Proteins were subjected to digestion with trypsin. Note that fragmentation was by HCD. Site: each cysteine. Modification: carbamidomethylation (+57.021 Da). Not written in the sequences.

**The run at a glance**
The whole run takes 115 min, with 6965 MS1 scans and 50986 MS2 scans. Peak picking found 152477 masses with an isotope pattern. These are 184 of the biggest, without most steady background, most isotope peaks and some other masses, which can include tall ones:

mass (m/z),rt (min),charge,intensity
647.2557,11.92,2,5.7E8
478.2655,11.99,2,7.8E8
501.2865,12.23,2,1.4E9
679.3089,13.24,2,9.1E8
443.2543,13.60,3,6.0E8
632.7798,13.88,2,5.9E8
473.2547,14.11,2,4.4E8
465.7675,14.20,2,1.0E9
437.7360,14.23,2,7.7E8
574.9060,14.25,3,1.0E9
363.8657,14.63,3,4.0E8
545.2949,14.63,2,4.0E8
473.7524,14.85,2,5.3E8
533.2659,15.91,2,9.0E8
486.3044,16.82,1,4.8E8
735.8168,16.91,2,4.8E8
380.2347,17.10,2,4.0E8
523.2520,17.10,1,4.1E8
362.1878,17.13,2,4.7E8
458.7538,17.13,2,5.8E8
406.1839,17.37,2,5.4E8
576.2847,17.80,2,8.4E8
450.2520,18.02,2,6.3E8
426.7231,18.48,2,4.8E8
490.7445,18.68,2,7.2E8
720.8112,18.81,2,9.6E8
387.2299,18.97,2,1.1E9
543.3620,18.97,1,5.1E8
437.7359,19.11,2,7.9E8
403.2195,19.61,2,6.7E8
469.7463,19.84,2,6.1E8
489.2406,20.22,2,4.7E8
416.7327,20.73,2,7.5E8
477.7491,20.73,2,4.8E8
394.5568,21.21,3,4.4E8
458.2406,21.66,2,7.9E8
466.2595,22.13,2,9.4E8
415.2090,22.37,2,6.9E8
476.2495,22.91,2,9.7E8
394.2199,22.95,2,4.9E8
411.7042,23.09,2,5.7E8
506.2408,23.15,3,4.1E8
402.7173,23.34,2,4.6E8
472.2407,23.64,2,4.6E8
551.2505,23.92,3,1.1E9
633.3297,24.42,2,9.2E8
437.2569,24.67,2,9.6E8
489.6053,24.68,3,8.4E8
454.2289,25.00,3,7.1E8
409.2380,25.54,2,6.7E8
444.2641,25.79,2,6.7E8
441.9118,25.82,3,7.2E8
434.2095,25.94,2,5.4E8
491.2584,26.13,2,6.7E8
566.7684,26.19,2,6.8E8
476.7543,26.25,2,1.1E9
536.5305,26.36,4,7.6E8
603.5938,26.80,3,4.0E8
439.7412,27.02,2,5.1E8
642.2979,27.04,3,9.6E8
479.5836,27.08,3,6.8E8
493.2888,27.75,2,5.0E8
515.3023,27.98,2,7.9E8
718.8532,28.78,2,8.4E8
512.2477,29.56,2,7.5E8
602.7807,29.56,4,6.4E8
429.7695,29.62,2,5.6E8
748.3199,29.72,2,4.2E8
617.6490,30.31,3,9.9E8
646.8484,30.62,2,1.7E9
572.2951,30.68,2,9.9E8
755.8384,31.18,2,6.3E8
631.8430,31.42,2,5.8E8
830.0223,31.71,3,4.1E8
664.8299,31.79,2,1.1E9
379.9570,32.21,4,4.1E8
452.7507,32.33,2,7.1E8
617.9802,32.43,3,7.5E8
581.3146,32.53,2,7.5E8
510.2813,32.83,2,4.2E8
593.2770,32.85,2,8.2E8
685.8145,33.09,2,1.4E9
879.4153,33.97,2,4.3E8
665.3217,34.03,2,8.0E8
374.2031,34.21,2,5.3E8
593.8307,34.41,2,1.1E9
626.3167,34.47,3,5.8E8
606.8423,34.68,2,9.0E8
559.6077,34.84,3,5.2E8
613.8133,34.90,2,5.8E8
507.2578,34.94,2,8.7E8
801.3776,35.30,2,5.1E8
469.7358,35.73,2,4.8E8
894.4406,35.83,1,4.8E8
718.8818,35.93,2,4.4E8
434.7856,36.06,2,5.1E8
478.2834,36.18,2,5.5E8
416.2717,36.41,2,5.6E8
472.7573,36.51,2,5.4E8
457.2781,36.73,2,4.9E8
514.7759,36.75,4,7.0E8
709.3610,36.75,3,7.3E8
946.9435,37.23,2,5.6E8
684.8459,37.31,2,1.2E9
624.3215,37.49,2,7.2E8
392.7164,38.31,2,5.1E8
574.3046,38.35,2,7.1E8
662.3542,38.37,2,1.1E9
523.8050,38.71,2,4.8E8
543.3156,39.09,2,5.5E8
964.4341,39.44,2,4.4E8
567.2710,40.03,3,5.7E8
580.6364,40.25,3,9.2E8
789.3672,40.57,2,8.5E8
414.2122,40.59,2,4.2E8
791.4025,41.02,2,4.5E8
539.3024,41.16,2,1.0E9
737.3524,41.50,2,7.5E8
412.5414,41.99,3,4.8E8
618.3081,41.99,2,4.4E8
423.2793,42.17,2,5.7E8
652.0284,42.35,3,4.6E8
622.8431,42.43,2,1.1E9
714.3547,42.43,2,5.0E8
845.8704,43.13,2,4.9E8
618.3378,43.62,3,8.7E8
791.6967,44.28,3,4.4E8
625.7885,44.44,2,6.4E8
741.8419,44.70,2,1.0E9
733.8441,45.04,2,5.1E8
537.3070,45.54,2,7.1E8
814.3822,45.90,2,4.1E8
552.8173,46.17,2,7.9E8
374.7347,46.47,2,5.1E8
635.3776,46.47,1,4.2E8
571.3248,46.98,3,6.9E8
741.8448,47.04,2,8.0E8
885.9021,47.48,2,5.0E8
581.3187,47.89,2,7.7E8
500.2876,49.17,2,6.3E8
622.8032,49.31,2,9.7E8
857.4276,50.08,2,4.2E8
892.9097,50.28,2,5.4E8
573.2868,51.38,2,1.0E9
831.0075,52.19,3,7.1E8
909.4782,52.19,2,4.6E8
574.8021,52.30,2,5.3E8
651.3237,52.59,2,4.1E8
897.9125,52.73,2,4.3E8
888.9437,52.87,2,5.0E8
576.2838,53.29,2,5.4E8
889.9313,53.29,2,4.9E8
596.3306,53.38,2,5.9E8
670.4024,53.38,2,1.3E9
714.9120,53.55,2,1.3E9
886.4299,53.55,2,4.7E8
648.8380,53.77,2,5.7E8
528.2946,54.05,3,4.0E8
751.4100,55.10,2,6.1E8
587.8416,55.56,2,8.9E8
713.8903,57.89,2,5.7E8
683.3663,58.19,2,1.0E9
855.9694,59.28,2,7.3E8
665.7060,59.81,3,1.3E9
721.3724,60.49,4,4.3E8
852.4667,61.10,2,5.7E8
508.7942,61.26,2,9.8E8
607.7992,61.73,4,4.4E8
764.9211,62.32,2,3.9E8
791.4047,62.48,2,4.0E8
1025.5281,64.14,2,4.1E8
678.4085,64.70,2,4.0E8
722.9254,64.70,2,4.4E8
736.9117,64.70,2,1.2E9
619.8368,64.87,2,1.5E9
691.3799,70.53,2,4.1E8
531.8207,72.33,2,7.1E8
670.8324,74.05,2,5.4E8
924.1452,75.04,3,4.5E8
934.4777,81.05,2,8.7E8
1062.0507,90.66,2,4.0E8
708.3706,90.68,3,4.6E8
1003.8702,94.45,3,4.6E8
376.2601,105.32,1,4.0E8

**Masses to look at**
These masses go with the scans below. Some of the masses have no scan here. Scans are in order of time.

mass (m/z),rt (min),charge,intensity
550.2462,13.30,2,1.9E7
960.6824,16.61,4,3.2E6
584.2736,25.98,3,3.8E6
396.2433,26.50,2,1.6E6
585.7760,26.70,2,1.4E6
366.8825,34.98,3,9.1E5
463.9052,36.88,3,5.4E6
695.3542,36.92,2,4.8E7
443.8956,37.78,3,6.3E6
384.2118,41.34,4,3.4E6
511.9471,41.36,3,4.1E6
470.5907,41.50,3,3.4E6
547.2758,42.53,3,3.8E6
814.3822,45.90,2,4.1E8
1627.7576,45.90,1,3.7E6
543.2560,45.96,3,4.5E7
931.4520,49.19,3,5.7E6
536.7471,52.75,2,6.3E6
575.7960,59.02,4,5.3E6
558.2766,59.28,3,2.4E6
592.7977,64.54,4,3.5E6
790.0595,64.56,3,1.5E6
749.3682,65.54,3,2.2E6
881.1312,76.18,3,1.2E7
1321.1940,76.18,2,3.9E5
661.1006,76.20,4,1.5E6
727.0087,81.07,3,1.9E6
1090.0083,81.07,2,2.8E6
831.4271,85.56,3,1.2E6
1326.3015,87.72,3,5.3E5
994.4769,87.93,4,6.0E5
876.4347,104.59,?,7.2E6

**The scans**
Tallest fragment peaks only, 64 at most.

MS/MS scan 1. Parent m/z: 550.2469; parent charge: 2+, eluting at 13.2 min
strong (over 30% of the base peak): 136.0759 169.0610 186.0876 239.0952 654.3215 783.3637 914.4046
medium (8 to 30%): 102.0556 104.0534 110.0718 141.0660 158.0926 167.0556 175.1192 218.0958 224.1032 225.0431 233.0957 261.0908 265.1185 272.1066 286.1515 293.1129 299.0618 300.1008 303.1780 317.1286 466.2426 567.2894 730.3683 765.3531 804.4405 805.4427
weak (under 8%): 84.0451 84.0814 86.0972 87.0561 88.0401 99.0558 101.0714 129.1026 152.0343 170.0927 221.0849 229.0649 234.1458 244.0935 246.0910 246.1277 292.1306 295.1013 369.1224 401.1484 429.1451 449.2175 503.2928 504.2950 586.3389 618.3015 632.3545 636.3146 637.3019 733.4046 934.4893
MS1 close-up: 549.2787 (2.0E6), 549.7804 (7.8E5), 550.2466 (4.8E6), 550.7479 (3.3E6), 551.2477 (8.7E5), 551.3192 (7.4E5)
Sequence: ANMESTYQR
Posterior probability: 0.99
Alternatives: nothing close
Annotation:
| m/z | ion |
|---|---|
| 84.05 | Imm-E-H2O |
| 87.06 | Imm-N |
| 101.07 | Imm-Q |
| 102.06 | Imm-E |
| 104.05 | Imm-M |
| 136.08 | Imm-Y |
| 158.09 | a2 |
| 169.06 | b2-NH3 |
| 175.12 | y1 |
| 186.09 | b2 |
| 218.10 | internal-NM-CO |
| 233.10 | internal-ME-CO |
| 246.09 | internal-NM |
| 261.09 | internal-ME |
| 265.12 | internal-TY |
| 286.15 | y2-NH3 |
| 292.13 | internal-YQ |
| 300.10 | b3-NH3 |
| 303.18 | y2 |
| 317.13 | b3 |
| 429.15 | b4-NH3 |
| 449.22 | y3-NH3 |
| 466.24 | y3 |
| 567.29 | y4 |
| 636.31 | y5-H2O |
| 654.32 | y5 |
| 765.35 | y6-H2O |
| 783.36 | y6 |
| 914.40 | y7 |

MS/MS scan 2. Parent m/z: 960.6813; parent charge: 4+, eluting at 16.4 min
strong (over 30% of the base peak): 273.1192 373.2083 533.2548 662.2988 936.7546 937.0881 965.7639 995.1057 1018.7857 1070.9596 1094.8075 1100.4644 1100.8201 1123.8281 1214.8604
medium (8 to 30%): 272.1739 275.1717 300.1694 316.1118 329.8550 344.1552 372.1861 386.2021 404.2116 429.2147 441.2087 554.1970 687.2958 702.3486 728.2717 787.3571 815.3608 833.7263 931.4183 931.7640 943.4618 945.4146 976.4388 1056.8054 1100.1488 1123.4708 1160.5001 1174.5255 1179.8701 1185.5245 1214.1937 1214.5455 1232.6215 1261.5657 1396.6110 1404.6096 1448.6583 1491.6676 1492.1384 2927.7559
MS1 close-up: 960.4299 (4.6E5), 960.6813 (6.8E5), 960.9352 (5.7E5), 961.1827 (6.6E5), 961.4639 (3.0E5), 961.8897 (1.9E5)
Sequence: VVSGQAEDASSPSQQVQHTQDSSHSSTQNENSQPEK with an M+1 precursor
Posterior probability: 0.65
Alternatives: VVSGQ(+0.98)AEDASSPSQQVQHTQDSSHSSTQNENSQPEK (confidence 0.15); something else (confidence 0.20)
Annotation for the first candidate:
| m/z | ion |
|---|---|
| 273.12 | internal-SGQ |
| 316.11 | internal-AED |
| 344.16 | internal-SQQ |
| 372.19 | internal-VSGQ |
| 373.21 | y3 |
| 441.21 | internal-PSQQ |
| 702.35 | y6 |
| 936.75 | y25+++ |
| 937.09 | y25+++ iso1 |
| 945.41 | y8 |
| 965.76 | y26+++ |
| 1056.81 | y29+++ |
| 1070.96 | y19++ |
| 1123.47 | y31+++ |
| 1174.53 | y10 |
| 1214.19 | y34+++ |
| 1261.57 | y11 |
| 1404.61 | y25++ |
| 1491.67 | y27++ |

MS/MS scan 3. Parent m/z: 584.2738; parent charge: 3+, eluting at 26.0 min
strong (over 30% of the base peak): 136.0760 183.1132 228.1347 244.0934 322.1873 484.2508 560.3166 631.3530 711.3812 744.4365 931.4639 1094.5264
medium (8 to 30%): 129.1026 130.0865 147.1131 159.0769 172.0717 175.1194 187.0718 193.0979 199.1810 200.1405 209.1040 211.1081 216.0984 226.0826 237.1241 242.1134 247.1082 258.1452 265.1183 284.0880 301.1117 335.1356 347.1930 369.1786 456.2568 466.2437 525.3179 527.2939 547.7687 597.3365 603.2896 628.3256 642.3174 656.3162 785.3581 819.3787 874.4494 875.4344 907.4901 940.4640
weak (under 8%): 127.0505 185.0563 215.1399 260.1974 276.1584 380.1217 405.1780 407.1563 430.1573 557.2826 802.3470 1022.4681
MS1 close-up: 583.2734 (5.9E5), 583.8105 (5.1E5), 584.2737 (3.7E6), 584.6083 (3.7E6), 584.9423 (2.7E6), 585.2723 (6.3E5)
Sequence: LNGENEYGYNLHAEK
Posterior probability: 0.99
Alternatives: nothing close
Annotation:
| m/z | ion |
|---|---|
| 129.10 | y1-H2O |
| 130.09 | y1-NH3 |
| 136.08 | Imm-Y |
| 147.11 | y1 |
| 159.08 | internal-GE-CO |
| 172.07 | internal-NG |
| 187.07 | internal-GE |
| 200.14 | a2 |
| 209.10 | internal-HA |
| 211.11 | b2-NH3 |
| 216.10 | internal-EN-CO |
| 226.08 | internal-EN-H2O |
| 228.13 | b2 |
| 244.09 | internal-EN |
| 258.15 | y2-H2O |
| 276.16 | y2 |
| 322.19 | internal-LHA |
| 335.14 | internal-GYN |
| 347.19 | y3 |
| 407.16 | internal-NEY |
| 430.16 | internal-GENE |
| 466.24 | y4-H2O |
| 484.25 | y4 |
| 547.77 | y9++ |
| 597.34 | y5 |
| 603.29 | y10-H2O++ |
| 711.38 | y6 |
| 802.35 | b7-H2O |
| 874.45 | y7 |
| 931.46 | y8 |
| 1094.53 | y9 |

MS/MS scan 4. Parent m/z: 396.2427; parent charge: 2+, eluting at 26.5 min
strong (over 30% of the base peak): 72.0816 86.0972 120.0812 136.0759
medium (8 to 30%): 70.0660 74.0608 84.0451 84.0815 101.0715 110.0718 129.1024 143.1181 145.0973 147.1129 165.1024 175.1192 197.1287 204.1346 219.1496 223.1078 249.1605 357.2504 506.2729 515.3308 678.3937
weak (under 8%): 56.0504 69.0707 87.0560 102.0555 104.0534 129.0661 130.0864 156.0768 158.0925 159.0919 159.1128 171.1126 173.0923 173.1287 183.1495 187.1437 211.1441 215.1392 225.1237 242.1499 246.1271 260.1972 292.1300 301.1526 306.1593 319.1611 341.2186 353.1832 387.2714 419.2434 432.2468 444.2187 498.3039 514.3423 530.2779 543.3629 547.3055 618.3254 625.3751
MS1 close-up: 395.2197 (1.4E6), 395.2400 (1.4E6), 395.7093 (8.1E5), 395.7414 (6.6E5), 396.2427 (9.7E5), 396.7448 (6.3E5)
Sequence: IYILGGR
Posterior probability: 0.55
Alternatives: something else (confidence 0.45)
Annotation:
| m/z | ion |
|---|---|
| 86.10 | Imm-L/I |
| 136.08 | Imm-Y |
| 158.09 | y1-NH3 |
| 175.12 | y1 |
| 249.16 | a2 |
| 341.22 | internal-ILGG |
| 498.30 | y5-NH3 |
| 515.33 | y5 |
| 678.39 | y6 |

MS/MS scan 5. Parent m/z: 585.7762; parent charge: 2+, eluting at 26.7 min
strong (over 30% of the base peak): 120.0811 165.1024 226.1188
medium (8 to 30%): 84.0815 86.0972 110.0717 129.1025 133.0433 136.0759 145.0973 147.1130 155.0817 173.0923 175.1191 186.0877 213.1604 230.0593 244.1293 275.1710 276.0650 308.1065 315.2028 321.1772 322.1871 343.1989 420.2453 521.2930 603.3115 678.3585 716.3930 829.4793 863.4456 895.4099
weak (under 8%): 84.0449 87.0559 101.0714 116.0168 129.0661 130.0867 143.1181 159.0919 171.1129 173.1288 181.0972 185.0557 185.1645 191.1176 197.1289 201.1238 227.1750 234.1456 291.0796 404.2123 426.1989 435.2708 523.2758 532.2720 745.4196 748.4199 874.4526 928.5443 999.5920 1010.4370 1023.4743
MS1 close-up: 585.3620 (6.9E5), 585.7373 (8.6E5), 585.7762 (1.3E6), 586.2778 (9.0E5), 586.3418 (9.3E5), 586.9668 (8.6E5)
Sequence: FCDNLTVSSK
Posterior probability: 0.99
Alternatives: nothing close
Annotation:
| m/z | ion |
|---|---|
| 84.08 | Imm-K-NH3 |
| 86.10 | Imm-L/I |
| 87.06 | Imm-N |
| 120.08 | Imm-F |
| 129.10 | y1-H2O |
| 130.09 | y1-NH3 |
| 133.04 | Imm-C(cam) |
| 147.11 | y1 |
| 234.15 | y2 |
| 308.11 | b2 |
| 321.18 | y3 |
| 420.25 | y4 |
| 521.29 | y5 |
| 748.42 | y7 |
| 863.45 | y8 |
| 1023.47 | y9 |
Likely co-fragmented peptide: ATAVLLAQEGAK (2+, m/z 586.34): b2 173.09, b3 244.13, y3 275.17, b4 343.20, y4 404.21, y5 532.27, y6 603.31, y7 716.39, y8 829.48, y9 928.54

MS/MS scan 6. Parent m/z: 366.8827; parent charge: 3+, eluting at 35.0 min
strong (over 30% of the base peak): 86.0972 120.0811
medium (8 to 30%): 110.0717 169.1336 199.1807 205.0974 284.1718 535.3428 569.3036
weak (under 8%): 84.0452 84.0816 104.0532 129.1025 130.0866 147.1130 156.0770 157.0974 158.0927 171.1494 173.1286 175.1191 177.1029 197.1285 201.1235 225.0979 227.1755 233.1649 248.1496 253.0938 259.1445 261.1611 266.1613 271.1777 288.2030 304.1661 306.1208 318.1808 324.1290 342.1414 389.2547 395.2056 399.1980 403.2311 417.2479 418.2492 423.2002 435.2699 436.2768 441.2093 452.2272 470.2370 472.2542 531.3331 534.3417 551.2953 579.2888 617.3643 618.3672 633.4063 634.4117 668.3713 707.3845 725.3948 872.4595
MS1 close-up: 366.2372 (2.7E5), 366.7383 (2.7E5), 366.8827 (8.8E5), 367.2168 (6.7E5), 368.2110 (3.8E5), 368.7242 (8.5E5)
Sequence: IIFGVVADHK
Posterior probability: 0.99
Alternatives: nothing close
Annotation:
| m/z | ion |
|---|---|
| 84.08 | Imm-K-NH3 |
| 86.10 | Imm-L/I |
| 110.07 | Imm-H |
| 120.08 | Imm-F |
| 129.10 | y1-H2O |
| 130.09 | y1-NH3 |
| 147.11 | y1 |
| 157.10 | internal-GV |
| 177.10 | internal-FG-CO |
| 199.18 | a2 |
| 205.10 | internal-FG |
| 225.10 | internal-DH-CO |
| 227.18 | b2 |
| 233.16 | internal-IF-CO |
| 253.09 | internal-DH |
| 261.16 | internal-IF |
| 266.16 | y2-H2O |
| 284.17 | y2 |
| 304.17 | internal-FGV |
| 318.18 | internal-IFG |
| 324.13 | internal-ADH |
| 399.20 | y3 |
| 403.23 | internal-FGVV |
| 417.25 | internal-IFGV |
| 423.20 | internal-VADH |
| 452.23 | y4-H2O |
| 470.24 | y4 |
| 551.30 | y5-H2O |
| 569.30 | y5 |
| 668.37 | y6 |
| 707.38 | y7-H2O |
| 725.39 | y7 |
| 872.46 | y8 |

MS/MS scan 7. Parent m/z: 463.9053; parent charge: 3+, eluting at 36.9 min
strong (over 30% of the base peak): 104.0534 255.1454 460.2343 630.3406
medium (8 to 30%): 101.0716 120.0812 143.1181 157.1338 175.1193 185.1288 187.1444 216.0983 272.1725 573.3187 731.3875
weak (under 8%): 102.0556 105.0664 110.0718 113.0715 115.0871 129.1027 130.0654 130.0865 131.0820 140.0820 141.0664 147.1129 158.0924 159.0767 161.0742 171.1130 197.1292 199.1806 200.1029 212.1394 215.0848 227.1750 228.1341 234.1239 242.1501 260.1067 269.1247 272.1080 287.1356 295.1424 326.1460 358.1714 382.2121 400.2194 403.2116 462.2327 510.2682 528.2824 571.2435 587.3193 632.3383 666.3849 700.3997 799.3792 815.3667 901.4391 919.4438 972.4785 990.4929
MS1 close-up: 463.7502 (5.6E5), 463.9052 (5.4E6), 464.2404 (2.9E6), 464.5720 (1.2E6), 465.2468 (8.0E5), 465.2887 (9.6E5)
Sequence: LASQAGMTGIGMPR
Posterior probability: 0.99
Alternatives: nothing close
Annotation:
| m/z | ion |
|---|---|
| 101.07 | Imm-Q |
| 104.05 | Imm-M |
| 131.08 | internal-AS-CO |
| 141.07 | internal-AS-H2O |
| 143.12 | internal-GI-CO |
| 157.13 | a2 |
| 158.09 | y1-NH3 |
| 159.08 | internal-AS |
| 171.11 | internal-GI |
| 175.12 | y1 |
| 185.13 | b2 |
| 200.10 | internal-QA |
| 216.10 | internal-SQ |
| 228.13 | internal-GIG |
| 255.15 | y2-NH3 |
| 260.11 | internal-AGM |
| 269.12 | internal-ASQ-H2O |
| 272.17 | y2 |
| 287.14 | internal-ASQ |
| 358.17 | internal-ASQA |
| 382.21 | b4-H2O |
| 400.22 | b4 |
| 403.21 | y3 |
| 460.23 | y4 |
| 510.27 | b6-H2O |
| 528.28 | b6 |
| 573.32 | y5 |
| 630.34 | y6 |
| 731.39 | y7 |
| 799.38 | b9-H2O |
| 901.44 | y9-H2O |
| 919.44 | y9 |
| 972.48 | y10-H2O |
| 990.49 | y10 |

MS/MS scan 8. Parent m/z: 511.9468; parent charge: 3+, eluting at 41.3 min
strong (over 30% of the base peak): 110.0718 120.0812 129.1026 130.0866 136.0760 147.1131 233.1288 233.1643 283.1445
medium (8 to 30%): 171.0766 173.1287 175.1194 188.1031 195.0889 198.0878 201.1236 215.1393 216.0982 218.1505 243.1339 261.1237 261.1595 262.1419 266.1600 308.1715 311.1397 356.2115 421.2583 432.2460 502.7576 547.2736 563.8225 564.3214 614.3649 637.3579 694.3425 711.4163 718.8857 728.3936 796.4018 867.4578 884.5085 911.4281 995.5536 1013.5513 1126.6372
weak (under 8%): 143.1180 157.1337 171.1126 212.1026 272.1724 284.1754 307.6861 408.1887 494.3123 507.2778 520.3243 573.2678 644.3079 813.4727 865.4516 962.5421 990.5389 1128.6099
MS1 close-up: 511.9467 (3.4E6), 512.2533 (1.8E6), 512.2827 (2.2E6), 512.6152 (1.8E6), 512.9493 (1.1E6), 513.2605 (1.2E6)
Sequence: PYFLEAYRPLHK
Posterior probability: 0.99
Alternatives: nothing close
Annotation:
| m/z | ion |
|---|---|
| 110.07 | Imm-H |
| 120.08 | Imm-F |
| 129.10 | y1-H2O |
| 130.09 | y1-NH3 |
| 136.08 | Imm-Y |
| 147.11 | y1 |
| 215.14 | internal-LE-CO |
| 233.13 | a2 |
| 233.16 | internal-FL-CO |
| 243.13 | internal-LE |
| 261.12 | b2 |
| 261.16 | internal-FL |
| 266.16 | y2-H2O |
| 283.14 | internal-YF-CO |
| 284.18 | y2 |
| 311.14 | internal-YF |
| 408.19 | b3 |
| 494.31 | y4 |
| 507.28 | y8++ |
| 563.82 | y9++ |
| 564.32 | y9++ iso1 |
| 637.36 | y10++ |
| 718.89 | y11++ |
| 813.47 | y6 |
| 884.51 | y7 |
| 995.55 | y8-H2O |
| 1013.55 | y8 |
| 1126.64 | y9 |

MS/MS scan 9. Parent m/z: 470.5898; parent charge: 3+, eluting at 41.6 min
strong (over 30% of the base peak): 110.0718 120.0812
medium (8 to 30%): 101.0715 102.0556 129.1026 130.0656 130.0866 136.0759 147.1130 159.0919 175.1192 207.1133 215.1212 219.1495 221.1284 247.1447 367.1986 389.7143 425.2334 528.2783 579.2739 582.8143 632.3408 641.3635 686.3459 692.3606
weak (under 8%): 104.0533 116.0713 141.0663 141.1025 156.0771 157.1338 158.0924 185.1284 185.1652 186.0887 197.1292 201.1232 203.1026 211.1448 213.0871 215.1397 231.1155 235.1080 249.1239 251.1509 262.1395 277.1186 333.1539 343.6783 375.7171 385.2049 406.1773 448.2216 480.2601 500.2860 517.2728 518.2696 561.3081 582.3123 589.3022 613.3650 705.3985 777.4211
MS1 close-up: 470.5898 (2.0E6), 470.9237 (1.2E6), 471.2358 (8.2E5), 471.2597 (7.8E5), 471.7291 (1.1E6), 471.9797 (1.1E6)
Sequence: RLEELHALWDK
Posterior probability: 0.99
Alternatives: nothing close
Annotation:
| m/z | ion |
|---|---|
| 102.06 | Imm-E |
| 110.07 | Imm-H |
| 129.10 | y1-H2O |
| 130.09 | y1-NH3 |
| 147.11 | y1 |
| 159.09 | Imm-W |
| 262.14 | y2 |
| 385.20 | y6++ |
| 389.71 | b6++ |
| 425.23 | b7++ |
| 448.22 | y3 |
| 500.29 | a4 |
| 528.28 | b4 |
| 561.31 | y4 |
| 613.37 | a5 |
| 632.34 | y5 |
| 641.36 | b5 |

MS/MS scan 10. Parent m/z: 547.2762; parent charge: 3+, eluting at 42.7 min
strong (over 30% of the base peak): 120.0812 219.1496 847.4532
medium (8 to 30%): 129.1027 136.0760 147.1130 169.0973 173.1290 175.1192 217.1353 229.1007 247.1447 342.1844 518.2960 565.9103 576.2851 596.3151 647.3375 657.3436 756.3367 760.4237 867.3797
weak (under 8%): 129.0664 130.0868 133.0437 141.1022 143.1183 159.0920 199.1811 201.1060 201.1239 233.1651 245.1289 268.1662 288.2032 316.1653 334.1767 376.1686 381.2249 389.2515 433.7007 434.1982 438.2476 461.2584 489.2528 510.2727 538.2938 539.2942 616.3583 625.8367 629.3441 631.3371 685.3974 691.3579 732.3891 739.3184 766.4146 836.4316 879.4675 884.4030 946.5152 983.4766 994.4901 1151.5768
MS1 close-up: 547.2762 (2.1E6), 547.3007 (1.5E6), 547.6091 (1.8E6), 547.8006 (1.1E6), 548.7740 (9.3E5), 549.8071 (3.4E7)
Sequence: FPMLPAVQCGTGPHK
Posterior probability: 0.99
Alternatives: nothing close
Annotation:
| m/z | ion |
|---|---|
| 120.08 | Imm-F |
| 129.10 | y1-H2O |
| 130.09 | y1-NH3 |
| 133.04 | Imm-C(cam) |
| 147.11 | y1 |
| 217.14 | a2 |
| 245.13 | b2 |
| 268.17 | internal-PAV |
| 342.18 | internal-PML |
| 376.17 | b3 |
| 381.22 | y3 |
| 433.70 | y8-H2O++ |
| 434.20 | y8-H2O++ iso1 |
| 438.25 | y4 |
| 461.26 | a4 |
| 489.25 | b4 |
| 510.27 | internal-PMLPA |
| 539.29 | y5 |
| 576.29 | y11++ |
| 596.32 | y6 |
| 629.34 | a6 |
| 657.34 | b6 |
| 739.32 | y7-NH3 |
| 867.38 | y8-NH3 |
| 884.40 | y8 |
| 983.48 | y9 |
Likely co-fragmented peptide: FVSLEETIR (2+, m/z 547.30): y1 175.12, b2 247.14, y2 288.20, b3 334.18, y3 389.25, y4 518.30, y5 647.34, y6 760.42, y7 847.45, y8 946.52

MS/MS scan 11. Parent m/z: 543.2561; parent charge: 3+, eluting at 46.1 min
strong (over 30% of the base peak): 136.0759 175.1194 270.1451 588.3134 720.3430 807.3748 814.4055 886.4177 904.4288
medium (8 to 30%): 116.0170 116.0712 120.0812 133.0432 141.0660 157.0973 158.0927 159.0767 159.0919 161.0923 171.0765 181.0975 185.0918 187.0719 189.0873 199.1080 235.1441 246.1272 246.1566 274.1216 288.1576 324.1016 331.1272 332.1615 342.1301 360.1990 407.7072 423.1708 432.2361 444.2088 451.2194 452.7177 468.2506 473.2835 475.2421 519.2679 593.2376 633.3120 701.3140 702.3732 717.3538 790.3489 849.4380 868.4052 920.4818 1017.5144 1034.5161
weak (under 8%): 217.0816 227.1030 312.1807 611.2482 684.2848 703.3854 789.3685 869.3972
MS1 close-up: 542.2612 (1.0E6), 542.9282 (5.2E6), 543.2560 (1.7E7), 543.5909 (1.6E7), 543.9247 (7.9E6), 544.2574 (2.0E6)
Sequence: TSVYCLPSSNSWAR
Posterior probability: 0.99
Alternatives: nothing close
Annotation:
| m/z | ion |
|---|---|
| 133.04 | Imm-C(cam) |
| 136.08 | Imm-Y |
| 157.10 | internal-PS-CO |
| 158.09 | y1-NH3 |
| 159.09 | Imm-W |
| 161.09 | a2 |
| 171.08 | b2-H2O |
| 175.12 | y1 |
| 185.09 | internal-PS |
| 189.09 | b2 |
| 246.13 | internal-CL-CO |
| 246.16 | y2 |
| 270.15 | b3-H2O |
| 274.12 | internal-CL |
| 288.16 | b3 |
| 324.10 | internal-YC |
| 423.17 | internal-VYC |
| 432.24 | y3 |
| 444.21 | y8-NH3++ |
| 451.22 | b4 |
| 452.72 | y8++ |
| 519.27 | y4 |
| 593.24 | b5-H2O |
| 611.25 | b5 |
| 633.31 | y5 |
| 720.34 | y6 |
| 789.37 | y7-H2O |
| 790.35 | y7-NH3 |
| 807.37 | y7 |
| 886.42 | y8-H2O |
| 904.43 | y8 |
| 1017.51 | y9 |

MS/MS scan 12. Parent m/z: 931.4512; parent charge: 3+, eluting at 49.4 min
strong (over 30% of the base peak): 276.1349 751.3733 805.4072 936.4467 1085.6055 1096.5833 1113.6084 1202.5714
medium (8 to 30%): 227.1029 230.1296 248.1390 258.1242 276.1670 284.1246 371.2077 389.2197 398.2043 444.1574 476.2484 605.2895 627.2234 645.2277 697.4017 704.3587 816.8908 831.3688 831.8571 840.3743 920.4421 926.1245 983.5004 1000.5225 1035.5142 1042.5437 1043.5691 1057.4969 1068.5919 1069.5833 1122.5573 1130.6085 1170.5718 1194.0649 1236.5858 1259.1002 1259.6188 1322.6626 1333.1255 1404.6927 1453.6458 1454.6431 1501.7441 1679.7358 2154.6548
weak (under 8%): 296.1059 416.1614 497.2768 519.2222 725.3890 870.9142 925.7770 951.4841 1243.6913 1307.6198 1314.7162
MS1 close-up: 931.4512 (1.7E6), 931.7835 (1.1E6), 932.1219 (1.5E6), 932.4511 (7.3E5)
Sequence: QFLPSRPSSIPEGCNSVMTVEAETR
Posterior probability: 0.99
Alternatives: nothing close
Annotation:
| m/z | ion |
|---|---|
| 227.10 | internal-PE |
| 248.14 | a2 |
| 258.12 | b2-H2O |
| 276.13 | b2 |
| 276.17 | y2 |
| 284.12 | internal-PEG |
| 371.21 | b3-H2O |
| 389.22 | b3 |
| 444.16 | internal-PEGC |
| 476.25 | y4 |
| 605.29 | y5 |
| 645.23 | internal-PEGCNS |
| 704.36 | y6 |
| 805.41 | y7 |
| 831.37 | y15-H2O++ |
| 831.86 | y15-NH3++ |
| 840.37 | y15++ |
| 870.91 | b16-NH3++ |
| 920.44 | b17-NH3++ |
| 925.78 | parent-NH3+++ |
| 936.45 | y8 |
| 983.50 | b9-NH3 |
| 1000.52 | b9 |
| 1035.51 | y9 |
| 1096.58 | b10-NH3 |
| 1113.61 | b10 |
| 1122.56 | y10 |
| 1194.06 | y22-NH3++ |
| 1202.57 | y22++ |
| 1236.59 | y11 |
| 1259.10 | b23++ |
| 1453.65 | y13 |
| 1454.64 | y13 iso1 |
| 1679.74 | y15 |

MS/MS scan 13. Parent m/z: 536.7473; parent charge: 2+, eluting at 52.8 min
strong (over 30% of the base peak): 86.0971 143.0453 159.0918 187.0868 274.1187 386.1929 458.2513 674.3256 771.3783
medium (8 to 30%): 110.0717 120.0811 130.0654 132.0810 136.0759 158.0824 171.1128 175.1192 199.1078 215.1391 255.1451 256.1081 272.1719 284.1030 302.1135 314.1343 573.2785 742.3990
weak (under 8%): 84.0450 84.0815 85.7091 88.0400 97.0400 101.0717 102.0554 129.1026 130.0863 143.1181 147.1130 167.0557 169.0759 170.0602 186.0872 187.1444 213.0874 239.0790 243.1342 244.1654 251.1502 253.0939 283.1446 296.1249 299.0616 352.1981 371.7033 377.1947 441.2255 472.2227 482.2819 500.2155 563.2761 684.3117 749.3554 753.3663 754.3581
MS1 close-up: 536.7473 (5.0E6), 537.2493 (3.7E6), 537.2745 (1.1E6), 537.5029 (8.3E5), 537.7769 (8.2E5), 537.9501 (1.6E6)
Sequence: DWPTDWPR
Posterior probability: 0.99
Alternatives: nothing close
Annotation:
| m/z | ion |
|---|---|
| 88.04 | a1 |
| 159.09 | Imm-W |
| 171.11 | internal-PT-CO |
| 175.12 | y1 |
| 199.11 | internal-PT |
| 255.15 | y2-NH3 |
| 272.17 | y2 |
| 274.12 | a2 |
| 284.10 | b2-H2O |
| 296.12 | internal-PTD-H2O |
| 302.11 | b2 |
| 314.13 | internal-PTD |
| 386.19 | y6++ |
| 441.23 | y3-NH3 |
| 458.25 | y3 |
| 472.22 | a4 |
| 500.22 | b4 |
| 573.28 | y4 |
| 674.33 | y5 |
| 753.37 | y6-H2O |
| 754.36 | y6-NH3 |
| 771.38 | y6 |

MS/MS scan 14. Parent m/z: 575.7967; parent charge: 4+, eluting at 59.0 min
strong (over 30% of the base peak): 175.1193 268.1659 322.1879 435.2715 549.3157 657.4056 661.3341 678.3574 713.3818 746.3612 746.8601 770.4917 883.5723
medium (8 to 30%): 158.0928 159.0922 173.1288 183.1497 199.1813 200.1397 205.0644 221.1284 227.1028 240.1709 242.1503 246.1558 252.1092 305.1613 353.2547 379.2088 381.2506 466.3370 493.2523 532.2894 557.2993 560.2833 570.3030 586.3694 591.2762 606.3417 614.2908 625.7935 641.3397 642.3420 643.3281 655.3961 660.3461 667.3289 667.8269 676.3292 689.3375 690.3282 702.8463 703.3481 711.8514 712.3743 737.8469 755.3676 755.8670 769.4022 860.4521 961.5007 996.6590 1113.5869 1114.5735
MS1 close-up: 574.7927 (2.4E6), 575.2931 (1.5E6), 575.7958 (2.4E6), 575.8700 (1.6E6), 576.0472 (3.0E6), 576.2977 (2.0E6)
Sequence: LQHNLYWTHGTASLENLFR
Posterior probability: 0.99
Alternatives: nothing close
Annotation:
| m/z | ion |
|---|---|
| 158.09 | y1-NH3 |
| 159.09 | Imm-W |
| 175.12 | y1 |
| 242.15 | b2 |
| 252.11 | internal-HN |
| 305.16 | y2-NH3 |
| 322.19 | y2 |
| 379.21 | b3 |
| 435.27 | y3 |
| 493.25 | b4 |
| 532.29 | y4-NH3 |
| 549.32 | y4 |
| 606.34 | b5 |
| 660.35 | y5-H2O |
| 661.33 | y5-NH3 |
| 667.33 | b11-H2O++ |
| 667.83 | b11-H2O++ iso1 |
| 676.33 | b11++ |
| 678.36 | y5 |
| 702.85 | b12-H2O++ |
| 703.35 | b12-H2O++ iso1 |
| 711.85 | b12++ |
| 746.36 | b13-H2O++ |
| 746.86 | b13-NH3++ |
| 755.37 | b13++ |
| 755.87 | b13++ iso1 |
| 769.40 | b6 |

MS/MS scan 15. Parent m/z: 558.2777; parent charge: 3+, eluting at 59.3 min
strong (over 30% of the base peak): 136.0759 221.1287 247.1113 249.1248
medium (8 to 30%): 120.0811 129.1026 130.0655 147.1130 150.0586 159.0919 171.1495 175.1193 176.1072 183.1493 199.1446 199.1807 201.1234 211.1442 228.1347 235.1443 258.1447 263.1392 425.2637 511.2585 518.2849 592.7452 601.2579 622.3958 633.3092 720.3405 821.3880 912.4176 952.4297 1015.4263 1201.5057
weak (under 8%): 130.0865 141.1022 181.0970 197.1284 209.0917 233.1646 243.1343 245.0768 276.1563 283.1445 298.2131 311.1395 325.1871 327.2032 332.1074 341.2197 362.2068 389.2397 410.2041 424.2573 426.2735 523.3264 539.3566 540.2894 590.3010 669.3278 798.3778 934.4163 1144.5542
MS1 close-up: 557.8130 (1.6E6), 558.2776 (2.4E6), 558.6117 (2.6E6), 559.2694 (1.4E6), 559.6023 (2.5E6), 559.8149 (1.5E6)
Sequence: VYFTPLMTSDELEK
Posterior probability: 0.99
Alternatives: nothing close
Annotation:
| m/z | ion |
|---|---|
| 120.08 | Imm-F |
| 129.10 | y1-H2O |
| 130.09 | y1-NH3 |
| 136.08 | Imm-Y |
| 147.11 | y1 |
| 235.14 | a2 |
| 258.14 | y2-H2O |
| 263.14 | b2 |
| 276.16 | y2 |
| 332.11 | internal-SDE |
| 389.24 | y3 |
| 410.20 | b3 |
| 511.26 | b4 |
| 518.28 | y4 |
| 590.30 | b5-H2O |
| 633.31 | y5 |
| 720.34 | y6 |
| 821.39 | y7 |
| 934.42 | y8-H2O |
| 952.43 | y8 |
| 1144.55 | y10-H2O |

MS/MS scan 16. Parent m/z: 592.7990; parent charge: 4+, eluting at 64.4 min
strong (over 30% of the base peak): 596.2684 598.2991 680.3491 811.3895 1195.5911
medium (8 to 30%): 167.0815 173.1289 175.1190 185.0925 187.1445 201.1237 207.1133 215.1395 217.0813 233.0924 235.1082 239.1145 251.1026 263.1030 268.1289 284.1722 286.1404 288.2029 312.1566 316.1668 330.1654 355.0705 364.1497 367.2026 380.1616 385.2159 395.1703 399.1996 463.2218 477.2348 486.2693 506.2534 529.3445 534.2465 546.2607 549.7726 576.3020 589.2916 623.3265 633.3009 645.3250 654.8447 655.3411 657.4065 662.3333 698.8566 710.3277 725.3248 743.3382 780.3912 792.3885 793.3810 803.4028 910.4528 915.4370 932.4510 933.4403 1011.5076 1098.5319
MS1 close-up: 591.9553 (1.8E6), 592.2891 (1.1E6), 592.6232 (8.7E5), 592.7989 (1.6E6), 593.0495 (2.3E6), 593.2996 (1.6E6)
Sequence: ITDFVSFYSLPSTVMGHTTHK
Posterior probability: 0.99
Alternatives: nothing close
Annotation:
| m/z | ion |
|---|---|
| 167.08 | internal-PS-H2O |
| 173.13 | internal-SL-CO |
| 185.09 | internal-PS |
| 187.14 | a2 |
| 201.12 | internal-SL |
| 207.11 | internal-SF-CO |
| 215.14 | b2 |
| 217.08 | internal-TD |
| 233.09 | internal-YS-H2O |
| 235.11 | internal-SF |
| 239.11 | internal-HT |
| 251.10 | internal-YS |
| 263.10 | internal-DF |
| 268.13 | internal-PST-H2O |
| 284.17 | y2 |
| 286.14 | internal-PST |
| 312.16 | b3-H2O |
| 330.17 | b3 |
| 364.15 | internal-TDF |
| 385.22 | y3 |
| 399.20 | y11+++ |
| 463.22 | internal-TDFV |
| 477.23 | b4 |
| 486.27 | y4 |
| 506.25 | y9++ |
| 549.77 | y10++ |
| 576.30 | b5 |
| 589.29 | y11-H2O++ |
| 598.30 | y11++ |
| 623.33 | y5 |
| 645.33 | b6-H2O |
| 654.84 | y12++ |
| 655.34 | y12++ iso1 |
| 662.33 | y6-H2O |
| 680.35 | y6 |
| 792.39 | b7-H2O |
| 793.38 | y7-H2O |
| 811.39 | y7 |
| 910.45 | y8 |
| 1011.51 | y9 |
| 1098.53 | y10 |
| 1195.59 | y11 |

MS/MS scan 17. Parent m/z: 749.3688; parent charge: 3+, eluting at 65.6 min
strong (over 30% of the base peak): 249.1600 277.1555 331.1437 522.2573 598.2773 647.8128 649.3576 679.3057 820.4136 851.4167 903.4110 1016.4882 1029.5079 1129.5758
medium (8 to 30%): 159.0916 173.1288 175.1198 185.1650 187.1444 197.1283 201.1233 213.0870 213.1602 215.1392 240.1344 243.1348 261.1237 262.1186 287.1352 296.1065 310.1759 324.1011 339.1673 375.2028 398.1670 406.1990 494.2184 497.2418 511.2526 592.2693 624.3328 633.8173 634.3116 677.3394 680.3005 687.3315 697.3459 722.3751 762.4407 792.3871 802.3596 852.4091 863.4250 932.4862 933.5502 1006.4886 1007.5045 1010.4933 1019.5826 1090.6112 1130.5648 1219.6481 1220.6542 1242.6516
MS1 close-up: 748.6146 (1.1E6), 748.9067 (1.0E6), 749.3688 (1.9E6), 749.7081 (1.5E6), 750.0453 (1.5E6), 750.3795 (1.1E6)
Sequence: GLCYLPDGQLLITDFNNHR
Posterior probability: 0.90
Alternatives: nothing close
Annotation:
| m/z | ion |
|---|---|
| 175.12 | y1 |
| 262.12 | y4-NH3++ |
| 331.14 | b3 |
| 398.17 | internal-PDGQ |
| 511.25 | internal-PDGQL |
| 522.26 | y4-H2O |
| 624.33 | internal-PDGQLL |
| 687.33 | y5 |
| 802.36 | y6 |
| 820.41 | y14++ |
| 903.41 | y7 |
| 1016.49 | y8 |
| 1029.51 | y17-H2O++ |
| 1129.58 | y9 |
| 1242.65 | y10 |
Likely co-fragmented peptide: YLEASGLLPYLEK (2+, m/z 748.41): b2 277.16, b3 406.20, y5 649.36, y6 762.44, y9 1019.58, y10 1090.61, b11 1220.65

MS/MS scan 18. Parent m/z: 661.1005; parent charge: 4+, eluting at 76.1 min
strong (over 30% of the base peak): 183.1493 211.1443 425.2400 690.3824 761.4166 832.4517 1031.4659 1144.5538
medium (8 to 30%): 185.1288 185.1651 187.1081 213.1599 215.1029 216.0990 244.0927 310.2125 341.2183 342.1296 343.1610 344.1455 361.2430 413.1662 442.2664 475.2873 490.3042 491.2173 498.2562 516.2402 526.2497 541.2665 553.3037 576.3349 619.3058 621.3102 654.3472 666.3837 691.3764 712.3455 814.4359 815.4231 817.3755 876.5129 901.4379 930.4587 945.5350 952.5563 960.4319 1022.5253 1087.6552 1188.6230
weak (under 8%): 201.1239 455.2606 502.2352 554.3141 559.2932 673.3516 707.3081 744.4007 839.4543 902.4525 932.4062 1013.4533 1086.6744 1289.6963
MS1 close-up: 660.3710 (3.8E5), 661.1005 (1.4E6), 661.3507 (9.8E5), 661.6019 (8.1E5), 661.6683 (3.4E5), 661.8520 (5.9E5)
Sequence: VDEFKPEDALPIVDQLAANTNTLK
Posterior probability: 0.99
Alternatives: nothing close
Annotation:
| m/z | ion |
|---|---|
| 183.15 | internal-LP-CO |
| 185.13 | internal-AL |
| 185.17 | internal-IV-CO |
| 187.11 | a2 |
| 211.14 | internal-LP |
| 213.16 | internal-IV |
| 215.10 | b2 |
| 216.10 | internal-NT |
| 244.09 | internal-DQ |
| 310.21 | internal-PIV |
| 342.13 | internal-PED |
| 343.16 | internal-VDQ |
| 344.15 | b3 |
| 361.24 | y3 |
| 413.17 | internal-PEDA |
| 425.24 | internal-PIVD |
| 475.29 | y4 |
| 491.22 | b4 |
| 516.24 | b9++ |
| 526.25 | internal-PEDAL |
| 576.33 | y5 |
| 619.31 | b5 |
| 621.31 | b11++ |
| 666.38 | internal-PIVDQL |
| 673.35 | y6-NH3 |
| 690.38 | y6 |
| 761.42 | y7 |
| 814.44 | y8-H2O |
| 815.42 | y8-NH3 |
| 832.45 | y8 |
| 945.54 | y9 |
| 960.43 | b8 |
| 1013.45 | b9-H2O |
| 1031.47 | b9 |
| 1144.55 | b10 |
| 1188.62 | y11 |

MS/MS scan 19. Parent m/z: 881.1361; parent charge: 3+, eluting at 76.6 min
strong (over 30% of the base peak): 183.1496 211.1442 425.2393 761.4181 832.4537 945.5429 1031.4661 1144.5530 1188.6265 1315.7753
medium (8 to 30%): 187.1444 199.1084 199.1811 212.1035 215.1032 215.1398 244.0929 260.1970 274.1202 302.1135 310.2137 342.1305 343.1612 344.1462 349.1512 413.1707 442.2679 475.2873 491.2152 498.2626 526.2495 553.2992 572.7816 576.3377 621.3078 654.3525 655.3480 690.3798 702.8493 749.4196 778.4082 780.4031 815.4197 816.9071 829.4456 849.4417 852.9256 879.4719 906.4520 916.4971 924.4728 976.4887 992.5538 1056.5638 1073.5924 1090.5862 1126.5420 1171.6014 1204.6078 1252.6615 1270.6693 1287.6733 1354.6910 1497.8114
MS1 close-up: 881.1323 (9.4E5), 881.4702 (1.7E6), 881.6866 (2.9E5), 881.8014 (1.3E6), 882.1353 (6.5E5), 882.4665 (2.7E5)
The same neutral mass as scan 18, in a different charge state. Shared peaks include scan 18's b11++, y4, y5, y6, y7, y8, y9 and y11.
Sequence: VDEFKPEDALPIVDQLAANTNTLK
Posterior probability: 0.90
Alternatives: nothing close
Annotation:
| m/z | ion |
|---|---|
| 183.15 | internal-LP-CO |
| 187.14 | internal-TL-CO |
| 211.14 | internal-LP |
| 215.10 | b2 |
| 215.14 | internal-TL |
| 244.09 | internal-DQ |
| 260.20 | y2 |
| 310.21 | internal-PIV |
| 342.13 | internal-PED |
| 343.16 | internal-VDQ |
| 344.15 | b3 |
| 413.17 | internal-PEDA |
| 425.24 | internal-PIVD |
| 475.29 | y4 |
| 491.22 | b4 |
| 526.25 | internal-PEDAL |
| 553.30 | internal-PIVDQ |
| 572.78 | b10++ |
| 576.34 | y5 |
| 621.31 | b11++ |
| 690.38 | y6 |
| 749.42 | y14++ |
| 761.42 | y7 |
| 832.45 | y8 |
| 945.54 | y9 |
| 1031.47 | b9 |
| 1056.56 | y10-NH3 |
| 1073.59 | y10 |
| 1126.54 | b10-H2O |
| 1144.55 | b10 |
| 1171.60 | y11-NH3 |
| 1188.63 | y11 |
| 1270.67 | y12-NH3 |
| 1354.69 | b12 |

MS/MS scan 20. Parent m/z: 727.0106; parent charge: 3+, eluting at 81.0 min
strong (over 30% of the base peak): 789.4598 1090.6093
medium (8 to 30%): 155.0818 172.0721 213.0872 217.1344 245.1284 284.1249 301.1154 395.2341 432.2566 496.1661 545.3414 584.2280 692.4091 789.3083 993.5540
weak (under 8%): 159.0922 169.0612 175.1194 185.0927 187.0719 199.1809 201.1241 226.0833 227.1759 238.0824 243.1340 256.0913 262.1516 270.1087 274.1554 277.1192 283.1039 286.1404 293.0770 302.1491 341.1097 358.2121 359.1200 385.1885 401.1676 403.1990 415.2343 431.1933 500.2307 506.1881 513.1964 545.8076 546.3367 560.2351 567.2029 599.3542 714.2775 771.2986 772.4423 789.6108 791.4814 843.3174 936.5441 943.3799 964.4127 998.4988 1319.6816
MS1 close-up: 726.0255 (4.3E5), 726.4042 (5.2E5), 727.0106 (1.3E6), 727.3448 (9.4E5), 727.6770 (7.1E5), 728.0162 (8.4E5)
Sequence: (+42.01)-SGNPDAFENDPGFPFLGISR
Posterior probability: 0.99
Alternatives: nothing close
Annotation:
| m/z | ion |
|---|---|
| 155.08 | internal-PG |
| 169.06 | b2-H2O |
| 172.07 | internal-GN |
| 175.12 | y1 |
| 185.09 | internal-PD-CO |
| 187.07 | b2 |
| 201.12 | internal-IS |
| 213.09 | internal-PD |
| 245.13 | y2-NH3 |
| 262.15 | y2 |
| 270.11 | internal-DPG |
| 277.12 | internal-FE |
| 283.10 | b3-H2O |
| 284.12 | internal-PDA |
| 301.12 | b3 |
| 302.15 | internal-PGF |
| 341.11 | internal-END-H2O |
| 358.21 | y3-NH3 |
| 359.12 | internal-END |
| 395.23 | y7++ |
| 415.23 | y4-NH3 |
| 431.19 | internal-PDAF |
| 432.26 | y4 |
| 496.17 | b5-NH3 |
| 506.19 | internal-FEND |
| 513.20 | b5 |
| 545.34 | y5 |
| 545.81 | y10++ |
| 560.24 | internal-PDAFE |
| 567.20 | b6-NH3 |
| 584.23 | b6 |
| 692.41 | y6 |
| 714.28 | b7-NH3 |
| 772.44 | y7-NH3 |
| 789.46 | y7 |
| 843.32 | b8-NH3 |
| 936.54 | y8 |
| 993.55 | y9 |
| 1090.61 | y10 |
| 1319.68 | y12 |

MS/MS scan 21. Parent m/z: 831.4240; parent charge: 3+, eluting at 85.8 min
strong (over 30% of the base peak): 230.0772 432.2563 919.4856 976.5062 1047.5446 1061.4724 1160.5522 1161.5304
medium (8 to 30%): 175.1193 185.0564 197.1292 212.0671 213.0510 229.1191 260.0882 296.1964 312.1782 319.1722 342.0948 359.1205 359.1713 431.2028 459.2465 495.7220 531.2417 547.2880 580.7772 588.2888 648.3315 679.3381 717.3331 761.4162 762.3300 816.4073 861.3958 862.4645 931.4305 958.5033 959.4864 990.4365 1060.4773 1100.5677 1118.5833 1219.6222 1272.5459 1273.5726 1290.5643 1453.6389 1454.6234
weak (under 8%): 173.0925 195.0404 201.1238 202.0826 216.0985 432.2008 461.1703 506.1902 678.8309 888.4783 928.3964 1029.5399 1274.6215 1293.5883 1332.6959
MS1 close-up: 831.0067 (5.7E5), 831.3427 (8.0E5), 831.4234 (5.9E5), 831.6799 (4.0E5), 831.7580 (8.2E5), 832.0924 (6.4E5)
Sequence: KWDTCAVEAVLTAAGGTLTDISGR
Posterior probability: 0.99
Alternatives: nothing close
Annotation:
| m/z | ion |
|---|---|
| 173.09 | internal-TA |
| 175.12 | y1 |
| 201.12 | internal-IS |
| 216.10 | internal-GGT |
| 229.12 | internal-VE |
| 319.17 | y3 |
| 431.20 | b7++ |
| 432.26 | y4 |
| 495.72 | b8++ |
| 531.24 | b9++ |
| 547.29 | y5 |
| 580.78 | b10++ |
| 648.33 | y6 |
| 678.83 | b12-H2O++ |
| 679.34 | b12-H2O++ iso1 |
| 761.42 | y7 |
| 762.33 | b6 |
| 861.40 | b7 |
| 862.46 | y8 |
| 919.49 | y9 |
| 958.50 | y10-H2O |
| 959.49 | y10-NH3 |
| 976.51 | y10 |
| 990.44 | b8 |
| 1029.54 | y11-H2O |
| 1047.54 | y11 |
| 1061.47 | b9 |
| 1100.57 | y12-H2O |
| 1118.58 | y12 |
| 1160.55 | b10 |
| 1219.62 | y13 |
Likely co-fragmented peptide: DNEFMTADNYETEDVEEFHR (3+, m/z 831.01): b2 230.08, y2 312.18, b3 359.12, y3 459.25, b4 506.19, y4 588.29, y5 717.33, y7 931.43, y8 1060.48, y10 1290.56

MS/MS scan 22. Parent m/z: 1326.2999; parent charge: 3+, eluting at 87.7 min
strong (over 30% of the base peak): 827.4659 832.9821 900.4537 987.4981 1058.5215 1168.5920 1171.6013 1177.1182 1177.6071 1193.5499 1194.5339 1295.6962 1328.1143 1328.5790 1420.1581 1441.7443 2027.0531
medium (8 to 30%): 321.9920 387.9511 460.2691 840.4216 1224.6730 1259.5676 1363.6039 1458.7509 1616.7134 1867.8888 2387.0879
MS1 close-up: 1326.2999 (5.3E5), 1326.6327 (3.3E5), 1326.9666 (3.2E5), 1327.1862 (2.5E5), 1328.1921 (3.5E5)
Sequence: LQLEYVDLYLAHMPAAFNDDMSEHIASPVEDVWR with an M+2 precursor
Posterior probability: 0.30
Alternatives: LQLEYVDLYLAHMPAAFN(+0.98)DDMSEHIASPVEDVWR with an M+1 precursor (confidence 0.25); something else (confidence 0.45)
Annotation for the first candidate:
| m/z | ion |
|---|---|
| 460.27 | y3 |
| 900.45 | y7 |
| 987.50 | y8 |
| 1058.52 | y9 |
| 1171.60 | y10 |
| 1193.55 | y21++ |
| 1441.74 | b12-NH3 |
| 1458.75 | b12 |

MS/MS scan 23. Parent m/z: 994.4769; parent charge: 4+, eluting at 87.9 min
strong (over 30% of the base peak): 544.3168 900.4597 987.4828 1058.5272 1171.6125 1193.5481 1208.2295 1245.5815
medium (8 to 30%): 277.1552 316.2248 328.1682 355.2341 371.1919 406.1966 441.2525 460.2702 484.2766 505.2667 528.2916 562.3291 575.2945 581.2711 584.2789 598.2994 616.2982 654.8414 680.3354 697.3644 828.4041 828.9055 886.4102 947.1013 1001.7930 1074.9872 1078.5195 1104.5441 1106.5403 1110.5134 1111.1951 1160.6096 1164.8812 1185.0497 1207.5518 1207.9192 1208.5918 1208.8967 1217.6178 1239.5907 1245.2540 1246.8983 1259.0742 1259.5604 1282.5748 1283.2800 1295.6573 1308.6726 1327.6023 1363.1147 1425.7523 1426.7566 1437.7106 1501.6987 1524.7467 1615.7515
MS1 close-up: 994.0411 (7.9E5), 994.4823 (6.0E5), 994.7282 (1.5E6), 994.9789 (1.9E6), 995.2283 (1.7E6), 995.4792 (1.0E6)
Sequence: LQLEYVDLYLAHMPAAFNDDMSEHIASPVEDVWR
Posterior probability: 0.99
Alternatives: nothing close
Annotation:
| m/z | ion |
|---|---|
| 277.16 | internal-LY |
| 355.23 | b3 |
| 371.19 | internal-QLE |
| 406.20 | internal-LEY |
| 460.27 | y3 |
| 484.28 | b4 |
| 505.27 | internal-LEYV |
| 575.29 | y4 |
| 654.84 | y11++ |
| 828.40 | y14++ |
| 828.91 | y14++ iso1 |
| 900.46 | y7 |
| 987.48 | y8 |
| 1058.53 | y9 |
| 1171.61 | y10 |
| 1193.55 | y21++ |
| 1207.55 | y31+++ |
| 1245.25 | y32+++ |
| 1245.58 | y32+++ iso1 |
| 1259.07 | y22++ |
| 1308.67 | y11 |
| 1327.60 | y23++ |
| 1363.11 | y24++ |
| 1437.71 | y12 |
| 1524.75 | y13 |

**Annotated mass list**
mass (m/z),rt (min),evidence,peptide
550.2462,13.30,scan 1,ANMESTYQR
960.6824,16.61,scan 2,VVSGQAEDASSPSQQVQHTQDSSHSSTQNENSQPEK with an M+1 precursor (uncertain)
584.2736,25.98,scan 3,LNGENEYGYNLHAEK
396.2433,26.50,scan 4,IYILGGR (uncertain)
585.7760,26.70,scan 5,FCDNLTVSSK
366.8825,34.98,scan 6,IIFGVVADHK
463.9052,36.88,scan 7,LASQAGMTGIGMPR
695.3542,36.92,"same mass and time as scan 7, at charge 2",LASQAGMTGIGMPR
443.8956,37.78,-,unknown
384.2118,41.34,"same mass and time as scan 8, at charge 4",PYFLEAYRPLHK
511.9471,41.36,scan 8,PYFLEAYRPLHK
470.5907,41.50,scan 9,RLEELHALWDK
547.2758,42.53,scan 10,FPMLPAVQCGTGPHK
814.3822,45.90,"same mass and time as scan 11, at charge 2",TSVYCLPSSNSWAR
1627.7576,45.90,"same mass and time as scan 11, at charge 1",TSVYCLPSSNSWAR
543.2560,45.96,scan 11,TSVYCLPSSNSWAR
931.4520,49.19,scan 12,QFLPSRPSSIPEGCNSVMTVEAETR
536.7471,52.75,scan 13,DWPTDWPR
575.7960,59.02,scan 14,LQHNLYWTHGTASLENLFR
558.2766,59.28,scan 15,VYFTPLMTSDELEK
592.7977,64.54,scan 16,ITDFVSFYSLPSTVMGHTTHK
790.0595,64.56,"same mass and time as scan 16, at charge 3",ITDFVSFYSLPSTVMGHTTHK
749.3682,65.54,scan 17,GLCYLPDGQLLITDFNNHR
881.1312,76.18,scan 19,VDEFKPEDALPIVDQLAANTNTLK
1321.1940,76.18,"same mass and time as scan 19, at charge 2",VDEFKPEDALPIVDQLAANTNTLK
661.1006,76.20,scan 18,VDEFKPEDALPIVDQLAANTNTLK
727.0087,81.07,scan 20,(+42.01)-SGNPDAFENDPGFPFLGISR
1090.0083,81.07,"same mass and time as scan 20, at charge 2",(+42.01)-SGNPDAFENDPGFPFLGISR
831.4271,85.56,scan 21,KWDTCAVEAVLTAAGGTLTDISGR
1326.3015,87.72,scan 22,LQLEYVDLYLAHMPAAFNDDMSEHIASPVEDVWR with an M+2 precursor (only a guess)
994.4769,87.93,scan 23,LQLEYVDLYLAHMPAAFNDDMSEHIASPVEDVWR
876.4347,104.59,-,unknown